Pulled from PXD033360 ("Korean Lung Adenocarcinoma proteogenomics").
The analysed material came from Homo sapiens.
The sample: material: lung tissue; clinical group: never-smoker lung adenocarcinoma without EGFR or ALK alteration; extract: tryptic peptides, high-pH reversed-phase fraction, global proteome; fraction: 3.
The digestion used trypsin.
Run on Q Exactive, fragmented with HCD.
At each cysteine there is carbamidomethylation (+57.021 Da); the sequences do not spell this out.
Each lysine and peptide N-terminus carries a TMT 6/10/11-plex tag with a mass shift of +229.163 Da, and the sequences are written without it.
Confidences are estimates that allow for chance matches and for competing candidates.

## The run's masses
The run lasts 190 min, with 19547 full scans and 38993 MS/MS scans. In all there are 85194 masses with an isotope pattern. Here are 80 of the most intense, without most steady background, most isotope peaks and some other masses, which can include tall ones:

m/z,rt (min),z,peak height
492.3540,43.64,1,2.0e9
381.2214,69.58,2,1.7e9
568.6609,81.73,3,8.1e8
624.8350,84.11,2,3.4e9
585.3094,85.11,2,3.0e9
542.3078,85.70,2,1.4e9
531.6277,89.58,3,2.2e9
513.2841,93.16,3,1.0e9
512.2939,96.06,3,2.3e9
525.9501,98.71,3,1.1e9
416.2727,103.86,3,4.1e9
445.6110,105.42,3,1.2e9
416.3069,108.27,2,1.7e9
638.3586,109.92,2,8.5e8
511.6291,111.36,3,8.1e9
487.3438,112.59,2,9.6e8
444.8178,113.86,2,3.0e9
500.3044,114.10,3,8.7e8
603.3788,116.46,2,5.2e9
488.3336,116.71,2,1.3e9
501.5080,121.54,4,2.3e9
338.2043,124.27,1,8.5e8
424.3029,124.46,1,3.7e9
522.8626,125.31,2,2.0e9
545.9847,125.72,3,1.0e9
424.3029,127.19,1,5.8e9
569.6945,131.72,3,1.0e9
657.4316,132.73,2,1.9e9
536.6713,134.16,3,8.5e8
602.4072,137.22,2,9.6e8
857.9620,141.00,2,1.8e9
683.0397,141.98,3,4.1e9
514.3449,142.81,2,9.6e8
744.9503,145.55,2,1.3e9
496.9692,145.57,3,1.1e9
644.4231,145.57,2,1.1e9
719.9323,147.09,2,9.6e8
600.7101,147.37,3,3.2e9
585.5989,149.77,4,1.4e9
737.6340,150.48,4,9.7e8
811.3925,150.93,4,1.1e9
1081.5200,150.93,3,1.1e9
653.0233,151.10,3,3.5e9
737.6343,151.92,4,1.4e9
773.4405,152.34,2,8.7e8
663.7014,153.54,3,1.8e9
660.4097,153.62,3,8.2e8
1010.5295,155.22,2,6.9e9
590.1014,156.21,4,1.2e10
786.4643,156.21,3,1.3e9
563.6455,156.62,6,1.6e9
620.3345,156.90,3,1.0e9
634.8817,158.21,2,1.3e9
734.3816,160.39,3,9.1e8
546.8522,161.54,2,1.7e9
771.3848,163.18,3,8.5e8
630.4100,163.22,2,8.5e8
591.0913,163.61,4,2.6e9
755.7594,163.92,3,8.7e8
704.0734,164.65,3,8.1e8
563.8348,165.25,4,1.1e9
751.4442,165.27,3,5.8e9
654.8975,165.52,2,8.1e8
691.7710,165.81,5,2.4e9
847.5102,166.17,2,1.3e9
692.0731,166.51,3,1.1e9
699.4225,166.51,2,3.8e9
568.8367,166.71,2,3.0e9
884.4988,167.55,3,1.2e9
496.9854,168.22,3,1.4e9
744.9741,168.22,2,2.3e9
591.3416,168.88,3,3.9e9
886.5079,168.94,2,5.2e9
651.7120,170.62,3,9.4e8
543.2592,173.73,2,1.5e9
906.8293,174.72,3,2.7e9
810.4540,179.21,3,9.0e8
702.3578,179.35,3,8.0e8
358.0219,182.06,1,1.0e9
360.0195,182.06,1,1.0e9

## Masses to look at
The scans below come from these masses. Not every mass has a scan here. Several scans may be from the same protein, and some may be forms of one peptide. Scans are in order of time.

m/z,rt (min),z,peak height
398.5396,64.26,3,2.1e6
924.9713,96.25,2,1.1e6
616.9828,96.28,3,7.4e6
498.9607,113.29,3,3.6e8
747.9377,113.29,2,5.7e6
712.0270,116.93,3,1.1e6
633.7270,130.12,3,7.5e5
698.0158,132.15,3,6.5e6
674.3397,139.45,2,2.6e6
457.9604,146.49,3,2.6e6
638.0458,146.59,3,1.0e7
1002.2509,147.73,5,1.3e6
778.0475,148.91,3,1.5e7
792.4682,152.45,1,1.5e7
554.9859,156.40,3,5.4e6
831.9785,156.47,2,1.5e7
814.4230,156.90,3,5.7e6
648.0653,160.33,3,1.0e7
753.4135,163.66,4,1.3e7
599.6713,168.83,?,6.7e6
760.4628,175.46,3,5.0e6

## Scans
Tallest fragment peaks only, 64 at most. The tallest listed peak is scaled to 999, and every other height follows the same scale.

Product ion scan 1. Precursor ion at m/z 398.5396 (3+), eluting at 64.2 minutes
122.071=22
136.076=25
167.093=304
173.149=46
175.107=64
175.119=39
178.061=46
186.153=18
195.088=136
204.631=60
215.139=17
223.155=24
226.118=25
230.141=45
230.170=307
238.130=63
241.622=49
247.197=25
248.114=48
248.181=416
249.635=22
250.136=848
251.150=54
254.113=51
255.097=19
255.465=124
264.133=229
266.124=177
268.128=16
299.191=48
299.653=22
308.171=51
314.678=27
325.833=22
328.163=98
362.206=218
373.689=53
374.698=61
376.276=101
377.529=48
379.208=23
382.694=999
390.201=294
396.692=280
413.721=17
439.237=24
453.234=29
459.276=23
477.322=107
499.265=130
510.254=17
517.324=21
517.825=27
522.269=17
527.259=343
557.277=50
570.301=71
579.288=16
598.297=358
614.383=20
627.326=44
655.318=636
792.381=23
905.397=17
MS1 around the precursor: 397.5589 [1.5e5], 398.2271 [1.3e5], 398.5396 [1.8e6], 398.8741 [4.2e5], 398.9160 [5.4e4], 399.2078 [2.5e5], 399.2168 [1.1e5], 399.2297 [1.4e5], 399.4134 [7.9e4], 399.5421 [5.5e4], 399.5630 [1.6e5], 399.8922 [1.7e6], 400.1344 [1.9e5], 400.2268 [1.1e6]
Putative IDs:
* CHAGHLNGV 99%
Source protein: Fibrinogen gamma chain (FGG, P02679)
Ions assigned:
mz,ion
175.107,y2
230.170,intact tag
264.133,b2^2
266.124,internal-HAG
299.653,b3^2
308.171,internal-GHL
328.163,b4^2
362.206,a1
379.208,internal-AGHL
390.201,b1
396.692,b5^2
453.234,b6^2
499.265,a2
510.254,b7^2
522.269,y5-NH3
527.259,b2
570.301,a3
579.288,y6-NH3
598.297,b3
627.326,a4
655.318,b4
792.381,b5

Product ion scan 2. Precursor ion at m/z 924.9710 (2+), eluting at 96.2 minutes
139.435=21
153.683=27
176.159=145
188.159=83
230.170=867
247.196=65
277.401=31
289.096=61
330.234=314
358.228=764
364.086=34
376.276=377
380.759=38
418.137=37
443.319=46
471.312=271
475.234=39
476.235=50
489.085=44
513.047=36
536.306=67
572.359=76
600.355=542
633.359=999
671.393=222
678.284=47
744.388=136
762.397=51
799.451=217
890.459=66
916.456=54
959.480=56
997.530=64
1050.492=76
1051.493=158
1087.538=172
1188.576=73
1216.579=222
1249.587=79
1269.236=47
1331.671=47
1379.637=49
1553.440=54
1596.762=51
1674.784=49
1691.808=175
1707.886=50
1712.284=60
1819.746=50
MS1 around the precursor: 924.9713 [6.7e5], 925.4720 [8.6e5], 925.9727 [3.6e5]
Putative IDs:
* QLEAQCQEPCK 99%
Source protein: Fibrinogen gamma chain (FGG, P02679)
Ions assigned:
mz,ion
230.170,intact tag
289.096,internal-QC
330.234,a1
358.228,b1
376.276,y1
418.137,internal-CQE
443.319,a2
471.312,b2
536.306,y2
572.359,a3
600.355,b3
633.359,y3
671.393,b4
744.388,y4-H2O
762.397,y4
799.451,b5
890.459,y5
916.456,p-NH3^2
959.480,b6
1050.492,y6
1087.538,b7
1216.579,b8
1249.587,y8

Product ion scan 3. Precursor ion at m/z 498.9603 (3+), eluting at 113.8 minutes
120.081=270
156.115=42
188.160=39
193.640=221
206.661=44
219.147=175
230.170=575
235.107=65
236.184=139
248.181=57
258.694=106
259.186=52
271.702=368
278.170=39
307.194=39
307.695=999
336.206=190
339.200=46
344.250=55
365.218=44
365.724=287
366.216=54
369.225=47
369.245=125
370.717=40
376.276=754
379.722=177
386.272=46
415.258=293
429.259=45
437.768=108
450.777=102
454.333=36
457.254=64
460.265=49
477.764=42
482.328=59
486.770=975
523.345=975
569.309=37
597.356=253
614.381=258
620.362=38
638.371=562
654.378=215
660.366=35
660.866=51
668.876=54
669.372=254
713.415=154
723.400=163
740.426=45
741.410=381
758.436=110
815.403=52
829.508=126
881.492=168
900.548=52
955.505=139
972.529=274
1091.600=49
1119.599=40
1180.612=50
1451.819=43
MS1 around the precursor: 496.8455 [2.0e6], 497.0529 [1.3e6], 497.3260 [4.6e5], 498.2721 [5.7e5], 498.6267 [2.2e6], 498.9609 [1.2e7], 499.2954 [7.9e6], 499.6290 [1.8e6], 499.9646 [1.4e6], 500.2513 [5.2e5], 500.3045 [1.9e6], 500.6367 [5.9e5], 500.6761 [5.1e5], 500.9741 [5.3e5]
Putative IDs:
* RLDGSVDFK 99%
Source protein: Fibrinogen gamma chain (FGG, P02679)
Ions assigned:
mz,ion
120.081,Imm-F
193.640,b1^2
230.170,intact tag
307.695,b3^2
336.206,b4^2
369.225,y4^2
370.717,b5-H2O^2
376.276,y1
379.722,b5^2
386.272,b1
429.259,b6^2
477.764,b7-H2O^2
482.328,b2-NH3
486.770,b7^2
523.345,y2
597.356,b3-NH3
614.381,b3
620.362,y3-H2O
638.371,y3
654.378,b4-NH3
740.426,b5-H2O
741.410,b5-NH3
758.436,b5
881.492,y6
955.505,b7-NH3
972.529,b7
1091.600,y8-H2O
1119.599,b8

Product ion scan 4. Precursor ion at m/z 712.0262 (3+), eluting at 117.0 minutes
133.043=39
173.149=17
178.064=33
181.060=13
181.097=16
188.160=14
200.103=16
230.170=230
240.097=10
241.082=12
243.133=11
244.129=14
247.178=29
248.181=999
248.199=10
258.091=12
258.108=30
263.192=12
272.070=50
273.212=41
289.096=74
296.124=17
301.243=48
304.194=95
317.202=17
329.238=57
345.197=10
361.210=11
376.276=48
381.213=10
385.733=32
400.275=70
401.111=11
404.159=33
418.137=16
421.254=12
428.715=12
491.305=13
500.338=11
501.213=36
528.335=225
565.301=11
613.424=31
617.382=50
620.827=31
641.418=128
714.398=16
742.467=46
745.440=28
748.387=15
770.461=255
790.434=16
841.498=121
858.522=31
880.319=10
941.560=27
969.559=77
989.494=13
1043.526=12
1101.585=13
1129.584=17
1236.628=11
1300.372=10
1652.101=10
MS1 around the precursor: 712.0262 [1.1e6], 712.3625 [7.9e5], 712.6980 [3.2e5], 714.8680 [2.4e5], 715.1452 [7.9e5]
Putative IDs:
* VAQLEAQCQEPCKD 99%
Source protein: Fibrinogen gamma chain (FGG, P02679)
Ions assigned:
mz,ion
133.043,Imm-C(cam)
230.170,intact tag
301.243,a1
329.238,b1
400.275,b2
418.137,internal-CQE
491.305,y2
500.338,a3
528.335,b3
613.424,a4
641.418,b4
742.467,a5
748.387,y4
770.461,b5
841.498,b6
941.560,a7
969.559,b7
1101.585,a8
1129.584,b8

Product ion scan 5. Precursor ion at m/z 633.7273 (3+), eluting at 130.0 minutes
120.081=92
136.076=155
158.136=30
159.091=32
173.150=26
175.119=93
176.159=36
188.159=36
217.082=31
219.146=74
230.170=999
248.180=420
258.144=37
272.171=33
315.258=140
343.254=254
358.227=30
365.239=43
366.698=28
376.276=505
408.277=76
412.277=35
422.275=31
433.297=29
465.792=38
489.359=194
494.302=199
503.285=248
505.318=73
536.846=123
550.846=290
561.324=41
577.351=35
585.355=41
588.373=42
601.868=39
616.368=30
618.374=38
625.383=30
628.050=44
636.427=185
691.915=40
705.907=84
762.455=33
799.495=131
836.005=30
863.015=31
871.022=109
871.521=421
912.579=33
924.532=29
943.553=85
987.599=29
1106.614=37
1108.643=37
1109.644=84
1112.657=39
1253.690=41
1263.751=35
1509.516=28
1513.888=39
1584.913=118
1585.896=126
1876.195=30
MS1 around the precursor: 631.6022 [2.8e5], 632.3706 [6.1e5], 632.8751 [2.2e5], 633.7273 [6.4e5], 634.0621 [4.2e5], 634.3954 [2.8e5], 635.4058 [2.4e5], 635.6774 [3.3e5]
Putative IDs:
* GAKQSGLYFIK 99%
Source protein: Fibrinogen gamma chain (FGG, P02679)
Ions assigned:
mz,ion
120.081,Imm-F
136.076,Imm-Y
230.170,intact tag
258.144,internal-SGL
358.227,b2
376.276,y1
422.275,b4^2
465.792,b5^2
489.359,y2
494.302,b6^2
550.846,b7^2
628.050,p-NH3^3
636.427,y3
705.907,b9^2
762.455,b10^2
799.495,y4
912.579,y5
987.599,b6
1263.751,b8

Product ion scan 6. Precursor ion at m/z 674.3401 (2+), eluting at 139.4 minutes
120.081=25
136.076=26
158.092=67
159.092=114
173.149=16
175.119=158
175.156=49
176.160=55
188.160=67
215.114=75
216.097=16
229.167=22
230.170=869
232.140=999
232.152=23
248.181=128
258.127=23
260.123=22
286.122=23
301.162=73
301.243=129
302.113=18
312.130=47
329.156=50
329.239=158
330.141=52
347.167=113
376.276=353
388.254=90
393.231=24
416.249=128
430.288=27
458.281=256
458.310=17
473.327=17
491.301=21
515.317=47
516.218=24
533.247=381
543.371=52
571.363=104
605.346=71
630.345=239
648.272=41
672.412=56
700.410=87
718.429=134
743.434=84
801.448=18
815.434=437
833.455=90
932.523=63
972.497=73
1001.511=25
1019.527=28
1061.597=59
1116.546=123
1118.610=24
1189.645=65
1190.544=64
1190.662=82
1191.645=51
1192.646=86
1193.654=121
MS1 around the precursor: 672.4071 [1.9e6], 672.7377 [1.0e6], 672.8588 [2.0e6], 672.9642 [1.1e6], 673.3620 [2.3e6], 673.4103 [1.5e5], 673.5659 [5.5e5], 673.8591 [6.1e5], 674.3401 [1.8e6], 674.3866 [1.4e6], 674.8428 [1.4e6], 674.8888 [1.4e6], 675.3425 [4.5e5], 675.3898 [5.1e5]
Putative IDs:
* VELEDWN[Deamidated]GR 99%
Source protein: Fibrinogen gamma chain (FGG, P02679)
Ions assigned:
mz,ion
158.092,y1-NH3
159.092,Imm-W
175.119,y1
215.114,y2-NH3
230.170,intact tag
232.140,y2
301.243,a1
302.113,internal-DW
329.156,y3-H2O
329.239,b1
330.141,y3-NH3
347.167,y3
430.288,a2
458.281,b2
516.218,y4-NH3
533.247,y4
543.371,a3
571.363,b3
648.272,y5
672.412,a4
700.410,b4
815.434,b5
1001.511,b6
1116.546,b7

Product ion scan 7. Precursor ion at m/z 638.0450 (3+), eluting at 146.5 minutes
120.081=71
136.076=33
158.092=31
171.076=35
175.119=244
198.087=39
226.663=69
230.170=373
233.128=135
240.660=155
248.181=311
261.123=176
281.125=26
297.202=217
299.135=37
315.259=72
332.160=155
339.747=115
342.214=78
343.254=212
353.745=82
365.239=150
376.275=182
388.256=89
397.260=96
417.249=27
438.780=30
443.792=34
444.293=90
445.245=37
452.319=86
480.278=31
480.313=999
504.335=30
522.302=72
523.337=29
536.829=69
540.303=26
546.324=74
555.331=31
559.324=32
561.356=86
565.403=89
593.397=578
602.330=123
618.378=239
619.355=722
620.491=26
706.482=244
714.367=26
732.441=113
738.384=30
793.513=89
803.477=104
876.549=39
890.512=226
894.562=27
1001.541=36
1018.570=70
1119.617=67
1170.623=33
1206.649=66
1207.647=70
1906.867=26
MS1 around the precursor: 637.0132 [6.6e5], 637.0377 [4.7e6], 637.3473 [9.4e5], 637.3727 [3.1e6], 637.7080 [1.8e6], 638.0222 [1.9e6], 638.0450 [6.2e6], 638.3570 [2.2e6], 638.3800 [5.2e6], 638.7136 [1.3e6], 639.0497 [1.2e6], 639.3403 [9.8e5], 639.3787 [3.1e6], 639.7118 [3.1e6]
Putative IDs:
* IHLISTQSAIPYALR 99%
Source protein: Fibrinogen gamma chain (FGG, P02679)
Ions assigned:
mz,ion
136.076,Imm-Y
158.092,y1-NH3
175.119,y1
230.170,intact tag
233.128,internal-PY-CO
240.660,b2^2
261.123,internal-PY
297.202,b3^2
315.259,a1
332.160,internal-PYA
342.214,y3-NH3
343.254,b1
353.745,b4^2
388.256,b5-H2O^2
397.260,b5^2
438.780,b6-H2O^2
445.245,internal-AIPY
452.319,a2
480.313,b2
522.302,y4
546.324,b8-H2O^2
555.331,b8^2
565.403,a3
593.397,b3
602.330,y5-NH3
619.355,y5
706.482,b4
732.441,y6
793.513,b5
803.477,y7
876.549,b6-H2O
890.512,y8
894.562,b6
1001.541,y9-NH3
1018.570,y9
1119.617,y10
1206.649,y11
1207.647,y11 M+1

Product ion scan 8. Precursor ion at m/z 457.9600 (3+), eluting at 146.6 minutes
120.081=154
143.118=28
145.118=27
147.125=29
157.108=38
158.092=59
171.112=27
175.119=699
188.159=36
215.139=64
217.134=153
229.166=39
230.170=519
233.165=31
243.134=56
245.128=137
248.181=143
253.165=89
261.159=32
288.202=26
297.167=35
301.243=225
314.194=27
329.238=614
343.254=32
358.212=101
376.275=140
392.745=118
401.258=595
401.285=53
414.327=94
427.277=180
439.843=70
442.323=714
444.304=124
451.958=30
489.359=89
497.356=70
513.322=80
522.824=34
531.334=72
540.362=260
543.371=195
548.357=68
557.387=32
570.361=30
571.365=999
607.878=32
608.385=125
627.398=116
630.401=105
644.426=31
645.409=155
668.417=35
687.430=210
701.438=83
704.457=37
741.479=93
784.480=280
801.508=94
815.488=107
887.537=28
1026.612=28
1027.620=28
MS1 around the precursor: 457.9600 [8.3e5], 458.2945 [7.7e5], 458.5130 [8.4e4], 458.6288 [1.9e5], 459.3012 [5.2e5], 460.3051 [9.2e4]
Putative IDs:
* VLEPFLLRR 99%
Source protein: Chromodomain-helicase-DNA-binding protein 2 (CHD2, O14647)
Ions assigned:
mz,ion
120.081,Imm-F
157.108,y1-H2O
158.092,y1-NH3
175.119,y1
215.139,internal-LE-CO
217.134,internal-PF-CO
230.170,intact tag
233.165,internal-FL-CO
243.134,internal-LE
245.128,internal-PF
261.159,internal-FL
301.243,a1
314.194,y2-NH3
329.238,b1
358.212,internal-PFL
392.745,y6-NH3^2
401.258,y6^2
414.327,a2
427.277,y3-NH3
442.323,b2
444.304,y3
451.958,p-H2O^3
540.362,y4-NH3
543.371,a3
557.387,y4
571.365,b3
627.398,internal-PFLLR
668.417,b4
687.430,y5-NH3
704.457,y5
784.480,y6-NH3
801.508,y6
815.488,b5
1026.612,y8-NH3
1027.620,y8-NH3 M+1

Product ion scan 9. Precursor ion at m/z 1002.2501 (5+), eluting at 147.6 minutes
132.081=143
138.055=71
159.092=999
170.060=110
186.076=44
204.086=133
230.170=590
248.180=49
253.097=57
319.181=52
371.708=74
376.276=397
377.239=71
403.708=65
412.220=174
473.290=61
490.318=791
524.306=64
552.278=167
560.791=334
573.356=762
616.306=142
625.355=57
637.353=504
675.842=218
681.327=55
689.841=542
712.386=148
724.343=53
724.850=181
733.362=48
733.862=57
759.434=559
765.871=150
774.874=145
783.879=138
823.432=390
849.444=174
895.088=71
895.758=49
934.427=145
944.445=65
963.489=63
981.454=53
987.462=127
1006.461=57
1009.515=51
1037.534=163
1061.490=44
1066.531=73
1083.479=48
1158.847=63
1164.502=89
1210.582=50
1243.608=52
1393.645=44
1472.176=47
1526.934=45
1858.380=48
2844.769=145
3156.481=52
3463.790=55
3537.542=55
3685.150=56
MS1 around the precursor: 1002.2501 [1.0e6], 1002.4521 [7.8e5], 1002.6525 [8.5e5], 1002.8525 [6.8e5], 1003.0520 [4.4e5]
Putative IDs:
* FFTSHNGM[Oxidation]QFSTWDNDNDKFEGNCAEQDGSGWWM[Oxidation]NK 90%
Source protein: Fibrinogen gamma chain (FGG, P02679)
Ions assigned:
mz,ion
159.092,Imm-W
230.170,intact tag
319.181,y3^2
376.276,y1
377.239,b1
403.708,y4-NH3^2
412.220,y4^2
473.290,y2-NH3
490.318,y2
524.306,b2
573.356,y3-CH4SO
625.355,b3
637.353,y3
712.386,b4
759.434,y4-CH4SO
823.432,y4
849.444,b5
963.489,b6
1009.515,y5
1066.531,y6
1210.582,y8

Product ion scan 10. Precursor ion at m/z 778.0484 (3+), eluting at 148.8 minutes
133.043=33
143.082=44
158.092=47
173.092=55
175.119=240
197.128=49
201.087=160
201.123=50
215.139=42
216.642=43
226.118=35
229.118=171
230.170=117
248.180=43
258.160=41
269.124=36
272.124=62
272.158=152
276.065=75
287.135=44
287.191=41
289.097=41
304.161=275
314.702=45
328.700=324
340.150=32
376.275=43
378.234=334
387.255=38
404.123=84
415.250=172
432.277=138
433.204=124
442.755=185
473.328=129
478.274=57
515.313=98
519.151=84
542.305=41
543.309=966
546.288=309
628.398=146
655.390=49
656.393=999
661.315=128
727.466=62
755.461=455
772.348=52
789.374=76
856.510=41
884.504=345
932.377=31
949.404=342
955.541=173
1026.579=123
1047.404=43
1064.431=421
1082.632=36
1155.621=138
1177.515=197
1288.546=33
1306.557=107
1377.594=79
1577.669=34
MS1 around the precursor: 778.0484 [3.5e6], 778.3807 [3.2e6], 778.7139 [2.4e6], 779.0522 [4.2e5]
Putative IDs:
* GQQLVEAAEIDCQDLEER 99%
Source protein: Spectrin beta chain, erythrocytic (SPTB, P11277)
Ions assigned:
mz,ion
133.043,Imm-C(cam)
143.082,internal-AA
158.092,y1-NH3
173.092,internal-EA-CO
175.119,y1
201.087,internal-EA
201.123,internal-VE-CO
229.118,internal-VE
230.170,intact tag
272.124,internal-EAA
276.065,internal-DC
287.135,y2-NH3
287.191,b1
289.097,internal-CQ
304.161,y2
387.255,a2
404.123,internal-DCQ
415.250,b2
433.204,y3
515.313,a3
519.151,internal-DCQD
543.309,b3
546.288,y4
628.398,a4
656.393,b4
661.315,y5
727.466,a5
755.461,b5
772.348,y6-NH3
789.374,y6
856.510,a6
884.504,b6
932.377,y7-NH3
949.404,y7
955.541,b7
1026.579,b8
1047.404,y8-NH3
1064.431,y8
1155.621,b9
1177.515,y9
1288.546,y10-H2O
1306.557,y10
1377.594,y11
1577.669,y13

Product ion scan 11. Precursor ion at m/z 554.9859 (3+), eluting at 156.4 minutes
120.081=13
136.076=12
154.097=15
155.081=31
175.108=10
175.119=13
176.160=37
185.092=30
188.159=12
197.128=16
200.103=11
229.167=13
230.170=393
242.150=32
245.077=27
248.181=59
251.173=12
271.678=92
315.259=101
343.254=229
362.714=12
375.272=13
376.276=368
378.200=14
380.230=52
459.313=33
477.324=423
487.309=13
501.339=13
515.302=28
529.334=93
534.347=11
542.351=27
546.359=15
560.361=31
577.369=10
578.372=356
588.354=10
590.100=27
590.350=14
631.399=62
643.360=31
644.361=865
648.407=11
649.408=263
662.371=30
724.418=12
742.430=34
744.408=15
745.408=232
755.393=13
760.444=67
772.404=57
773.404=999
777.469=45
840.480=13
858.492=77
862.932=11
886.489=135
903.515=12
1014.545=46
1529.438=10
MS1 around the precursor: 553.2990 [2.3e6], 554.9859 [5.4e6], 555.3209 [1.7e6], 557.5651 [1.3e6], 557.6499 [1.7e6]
Putative IDs:
* LWDELQATTK 99%
Source protein: Spectrin beta chain, erythrocytic (SPTB, P11277)
Ions assigned:
mz,ion
200.103,internal-QA
230.170,intact tag
242.150,internal-LQ
245.077,internal-DE
315.259,a1
343.254,b1
376.276,y1
380.230,y5-H2O^2
459.313,y2-H2O
477.324,y2
501.339,a2
529.334,b2
560.361,y3-H2O
578.372,y3
631.399,y4-H2O
644.361,b3
649.408,y4
745.408,a4
755.393,b4-H2O
760.444,y5-NH3
773.404,b4
777.469,y5
858.492,a5
886.489,b5
1014.545,b6

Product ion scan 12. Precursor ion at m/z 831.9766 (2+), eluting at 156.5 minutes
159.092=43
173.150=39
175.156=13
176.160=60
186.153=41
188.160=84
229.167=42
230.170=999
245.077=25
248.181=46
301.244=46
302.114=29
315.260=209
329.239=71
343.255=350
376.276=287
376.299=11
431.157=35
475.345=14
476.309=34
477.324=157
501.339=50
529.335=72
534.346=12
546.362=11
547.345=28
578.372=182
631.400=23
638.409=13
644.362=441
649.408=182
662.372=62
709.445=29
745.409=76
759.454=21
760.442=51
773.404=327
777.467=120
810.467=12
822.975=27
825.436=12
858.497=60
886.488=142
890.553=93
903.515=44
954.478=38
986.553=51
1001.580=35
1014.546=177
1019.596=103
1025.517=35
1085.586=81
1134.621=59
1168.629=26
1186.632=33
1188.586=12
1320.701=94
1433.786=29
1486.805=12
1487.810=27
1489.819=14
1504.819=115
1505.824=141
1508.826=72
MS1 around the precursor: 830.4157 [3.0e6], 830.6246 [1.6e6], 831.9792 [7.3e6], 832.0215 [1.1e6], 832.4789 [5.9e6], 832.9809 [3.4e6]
Same neutral mass as scan 11, at another charge and at about the same time. Shared peaks include scan 11's b4, b5, b6, y1, y2, y3, y4 and y5.
Putative IDs:
* LWDELQATTK 99%
Source protein: Spectrin beta chain, erythrocytic (SPTB, P11277)
Ions assigned:
mz,ion
159.092,Imm-W
230.170,intact tag
245.077,internal-DE
302.114,internal-WD
315.260,a1
343.255,b1
376.276,y1
431.157,internal-WDE
477.324,y2
501.339,a2
529.335,b2
578.372,y3
631.400,y4-H2O
644.362,b3
649.408,y4
745.409,a4
759.454,y5-H2O
760.442,y5-NH3
773.404,b4
777.467,y5
822.975,p-H2O^2
858.497,a5
886.488,b5
890.553,y6
986.553,a6
1001.580,y7-H2O
1014.546,b6
1019.596,y7
1085.586,b7
1134.621,y8
1168.629,b8-H2O
1186.632,b8
1320.701,y9

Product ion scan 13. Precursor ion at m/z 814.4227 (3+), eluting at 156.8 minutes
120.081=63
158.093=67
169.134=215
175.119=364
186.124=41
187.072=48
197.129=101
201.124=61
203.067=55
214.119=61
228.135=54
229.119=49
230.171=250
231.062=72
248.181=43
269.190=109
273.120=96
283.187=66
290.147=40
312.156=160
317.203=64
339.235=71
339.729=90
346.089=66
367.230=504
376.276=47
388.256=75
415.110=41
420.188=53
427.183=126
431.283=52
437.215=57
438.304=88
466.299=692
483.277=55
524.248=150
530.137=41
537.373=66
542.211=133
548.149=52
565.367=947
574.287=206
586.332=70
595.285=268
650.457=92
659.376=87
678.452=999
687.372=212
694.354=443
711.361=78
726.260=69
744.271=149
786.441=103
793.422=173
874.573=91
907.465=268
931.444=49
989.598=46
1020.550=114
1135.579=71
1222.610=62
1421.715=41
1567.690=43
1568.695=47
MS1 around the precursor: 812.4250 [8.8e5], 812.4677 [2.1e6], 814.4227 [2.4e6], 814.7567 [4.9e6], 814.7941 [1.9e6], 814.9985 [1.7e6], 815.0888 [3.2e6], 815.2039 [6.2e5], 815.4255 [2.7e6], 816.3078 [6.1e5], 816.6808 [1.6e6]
Putative IDs:
* HVVLPVDDDSDLNVVASFDR 99%
Source protein: Retinoblastoma-binding protein 5 (RBBP5, Q15291)
Ions assigned:
mz,ion
120.081,Imm-F
158.093,y1-NH3
169.134,internal-PV-CO
175.119,y1
186.124,internal-NV-CO
197.129,internal-PV
201.124,internal-DL-CO
203.067,internal-DS
214.119,internal-NV
228.135,internal-LN
229.119,internal-DL
230.171,intact tag
231.062,internal-DD
273.120,y2-NH3
283.187,b3^2
290.147,y2
312.156,internal-PVD
339.235,a1
339.729,b4^2
346.089,internal-DDD
367.230,b1
388.256,b5^2
420.188,y3-NH3
427.183,internal-PVDD
437.215,y3
438.304,a2
466.299,b2
524.248,y4
537.373,a3
542.211,internal-PVDDD
565.367,b3
595.285,y5
650.457,a4
678.452,b4
694.354,y6
711.361,b11^2
793.422,y7
874.573,b6
907.465,y8
989.598,b7
1020.550,y9
1135.579,y10
1222.610,y11
1421.715,b11
1567.690,y14
1568.695,y14 M+1

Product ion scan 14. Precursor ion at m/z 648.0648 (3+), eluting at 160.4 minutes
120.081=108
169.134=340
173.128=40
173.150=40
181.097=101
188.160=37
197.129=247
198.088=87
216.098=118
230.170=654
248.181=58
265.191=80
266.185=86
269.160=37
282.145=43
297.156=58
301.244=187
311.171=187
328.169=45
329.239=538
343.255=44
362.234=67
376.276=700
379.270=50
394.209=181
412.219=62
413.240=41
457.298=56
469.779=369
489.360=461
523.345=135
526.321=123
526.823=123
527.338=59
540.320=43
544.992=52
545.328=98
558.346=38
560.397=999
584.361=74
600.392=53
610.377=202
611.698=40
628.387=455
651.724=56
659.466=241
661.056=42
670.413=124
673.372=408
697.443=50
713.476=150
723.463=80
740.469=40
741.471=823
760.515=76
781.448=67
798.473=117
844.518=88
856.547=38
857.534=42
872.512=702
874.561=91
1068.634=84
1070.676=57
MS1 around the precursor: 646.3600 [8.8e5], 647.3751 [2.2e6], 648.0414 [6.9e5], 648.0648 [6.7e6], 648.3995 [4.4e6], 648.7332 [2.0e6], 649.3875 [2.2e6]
Putative IDs:
* VPTTLMPVNTVALK 99%
Source protein: Mitochondrial antiviral-signaling protein (MAVS, Q7Z434)
Ions assigned:
mz,ion
169.134,internal-PV-CO
197.129,internal-PV
198.088,internal-NT-H2O
216.098,internal-NT
230.170,intact tag
301.244,a1
311.171,internal-PVN
328.169,internal-MPV
329.239,b1
376.276,y1
412.219,internal-PVNT
413.240,internal-PTTL
489.360,y2
527.338,b3
560.397,y3
600.392,a4
610.377,b4-H2O
628.387,b4
659.466,y4
713.476,a5
723.463,b5-H2O
741.471,b5
760.515,y5
798.473,y13-H2O^2
844.518,a6
856.547,y6-H2O
857.534,y6-NH3
872.512,b6
874.561,y6
1068.634,b8
1070.676,y8

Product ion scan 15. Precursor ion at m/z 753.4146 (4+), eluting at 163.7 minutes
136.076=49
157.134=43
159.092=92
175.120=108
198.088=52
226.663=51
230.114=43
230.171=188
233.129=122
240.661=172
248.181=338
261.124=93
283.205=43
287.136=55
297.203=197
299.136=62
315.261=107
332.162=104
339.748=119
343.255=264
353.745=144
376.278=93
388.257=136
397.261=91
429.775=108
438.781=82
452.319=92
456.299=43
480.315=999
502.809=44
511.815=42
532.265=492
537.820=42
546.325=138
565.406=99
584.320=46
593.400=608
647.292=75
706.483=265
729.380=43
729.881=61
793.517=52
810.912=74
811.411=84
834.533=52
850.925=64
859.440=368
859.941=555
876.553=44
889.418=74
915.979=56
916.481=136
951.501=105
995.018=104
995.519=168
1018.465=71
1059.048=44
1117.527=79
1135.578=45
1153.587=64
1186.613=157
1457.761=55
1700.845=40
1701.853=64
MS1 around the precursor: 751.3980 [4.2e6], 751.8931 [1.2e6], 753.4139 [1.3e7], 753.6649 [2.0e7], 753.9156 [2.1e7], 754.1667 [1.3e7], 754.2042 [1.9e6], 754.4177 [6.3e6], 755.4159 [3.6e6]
Compared with scan 7, the neutral mass is about 1098.52 Da heavier. Recurring here: scan 7's b2^2, b3, b3^2, b4, b4^2, b5, b5^2 and y1.
Putative IDs:
* IHLISTQSAIPYALRVELEDWNGR 99%
Source protein: Fibrinogen gamma chain (FGG, P02679)
Ions assigned:
mz,ion
136.076,Imm-Y
159.092,Imm-W
175.120,y1
230.114,internal-TQ
230.171,intact tag
233.129,internal-PY-CO
240.661,b2^2
261.124,internal-PY
287.136,internal-QSA
297.203,b3^2
315.261,a1
332.162,internal-PYA
343.255,b1
353.745,b4^2
388.257,b5-H2O^2
397.261,b5^2
438.781,b6-H2O^2
452.319,a2
480.315,b2
502.809,b7-H2O^2
511.815,b7^2
532.265,y4
546.325,b8-H2O^2
565.406,a3
593.400,b3
647.292,y5
706.483,b4
729.380,y12^2
729.881,y12^2 M+1
793.517,b5
810.912,y13^2
811.411,y13^2 M+1
850.925,y14-NH3^2
859.440,y14^2
859.941,y14^2 M+1
876.553,b6-H2O
889.418,y7
915.979,y15^2
951.501,y16^2
995.018,y17^2
995.519,y17^2 M+1
1018.465,y8
1059.048,y18^2
1117.527,y9
1457.761,y12
1700.845,y14-NH3
1701.853,y14-NH3 M+1

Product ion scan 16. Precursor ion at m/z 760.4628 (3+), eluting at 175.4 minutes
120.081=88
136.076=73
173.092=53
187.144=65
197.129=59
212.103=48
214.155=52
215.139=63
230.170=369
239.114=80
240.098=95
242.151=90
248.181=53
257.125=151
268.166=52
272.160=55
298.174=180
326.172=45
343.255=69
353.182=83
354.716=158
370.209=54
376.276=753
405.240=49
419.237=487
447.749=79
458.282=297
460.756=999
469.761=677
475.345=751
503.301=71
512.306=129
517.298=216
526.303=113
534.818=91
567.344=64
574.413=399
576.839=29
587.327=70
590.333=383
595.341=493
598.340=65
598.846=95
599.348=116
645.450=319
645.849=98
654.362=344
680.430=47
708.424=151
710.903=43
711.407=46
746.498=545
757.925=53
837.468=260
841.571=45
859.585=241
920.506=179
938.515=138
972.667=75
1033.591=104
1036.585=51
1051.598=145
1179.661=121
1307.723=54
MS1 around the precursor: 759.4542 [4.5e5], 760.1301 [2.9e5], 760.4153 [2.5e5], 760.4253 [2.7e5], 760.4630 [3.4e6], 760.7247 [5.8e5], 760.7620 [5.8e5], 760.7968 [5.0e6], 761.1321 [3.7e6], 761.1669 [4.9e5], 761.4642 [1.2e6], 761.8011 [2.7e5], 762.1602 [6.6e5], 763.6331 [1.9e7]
Putative IDs:
* IDHLETIQQLLTAVVK 99%
Source protein: YEATS domain-containing protein 2 (YEATS2, Q9ULM3)
Ions assigned:
mz,ion
173.092,internal-TA
187.144,internal-TI-CO
197.129,internal-TI-H2O
214.155,internal-IQ-CO
215.139,internal-TI
230.170,intact tag
242.151,internal-IQ
257.125,internal-QQ
272.160,internal-TAV
298.174,b3^2
343.255,b1
354.716,b4^2
370.209,internal-IQQ
376.276,y1
419.237,b5^2
458.282,b2
460.756,b6-H2O^2
469.761,b6^2
475.345,y2
517.298,b7-H2O^2
526.303,b7^2
567.344,a3
574.413,y3
590.333,b8^2
595.341,b3
645.450,y4
645.849,b9-NH3^2
654.362,b9^2
680.430,a4
708.424,b4
710.903,b10^2
711.407,b10^2 M+1
746.498,y5
837.468,b5
841.571,y6-H2O
859.585,y6
920.506,b6-H2O
938.515,b6
972.667,y7
1033.591,b7-H2O
1051.598,b7
1179.661,b8
1307.723,b9

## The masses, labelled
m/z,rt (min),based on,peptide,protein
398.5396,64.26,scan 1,CHAGHLNGV,FGG
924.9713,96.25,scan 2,QLEAQCQEPCK,FGG
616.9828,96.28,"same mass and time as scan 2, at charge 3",QLEAQCQEPCK,FGG
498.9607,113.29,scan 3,RLDGSVDFK,FGG
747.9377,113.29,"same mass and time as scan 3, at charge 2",RLDGSVDFK,FGG
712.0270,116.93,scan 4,VAQLEAQCQEPCKD,FGG
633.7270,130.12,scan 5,GAKQSGLYFIK,FGG
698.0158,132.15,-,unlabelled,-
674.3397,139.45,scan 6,VELEDWN[Deamidated]GR,FGG
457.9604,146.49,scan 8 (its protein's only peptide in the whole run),VLEPFLLRR,CHD2 (rests on one peptide)
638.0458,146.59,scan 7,IHLISTQSAIPYALR,FGG
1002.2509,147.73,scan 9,FFTSHNGM[Oxidation]QFSTWDNDNDKFEGNCAEQDGSGWWM[Oxidation]NK,FGG
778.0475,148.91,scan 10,GQQLVEAAEIDCQDLEER,SPTB
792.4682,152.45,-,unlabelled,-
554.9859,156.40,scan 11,LWDELQATTK,SPTB
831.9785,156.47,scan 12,LWDELQATTK,SPTB
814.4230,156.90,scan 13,HVVLPVDDDSDLNVVASFDR,RBBP5
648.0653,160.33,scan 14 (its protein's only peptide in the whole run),VPTTLMPVNTVALK,MAVS (rests on one peptide)
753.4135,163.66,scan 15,IHLISTQSAIPYALRVELEDWNGR,FGG
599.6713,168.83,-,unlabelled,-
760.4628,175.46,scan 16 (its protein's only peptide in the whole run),IDHLETIQQLLTAVVK,YEATS2 (rests on one peptide)

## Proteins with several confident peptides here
- Scans 1, 2, 3, 4, 5, 6, 7, 9 and 15: 9 peptides of Fibrinogen gamma chain (FGG, P02679). These scans cover residues 154-167, 186-196, 223-231, 259-282 and 329-373 of its 453 residues.
- Scans 10, 11 and 12: 2 peptides of Spectrin beta chain, erythrocytic (SPTB, P11277). These scans cover residues 1360-1369 and 1541-1558 of its 2137 residues.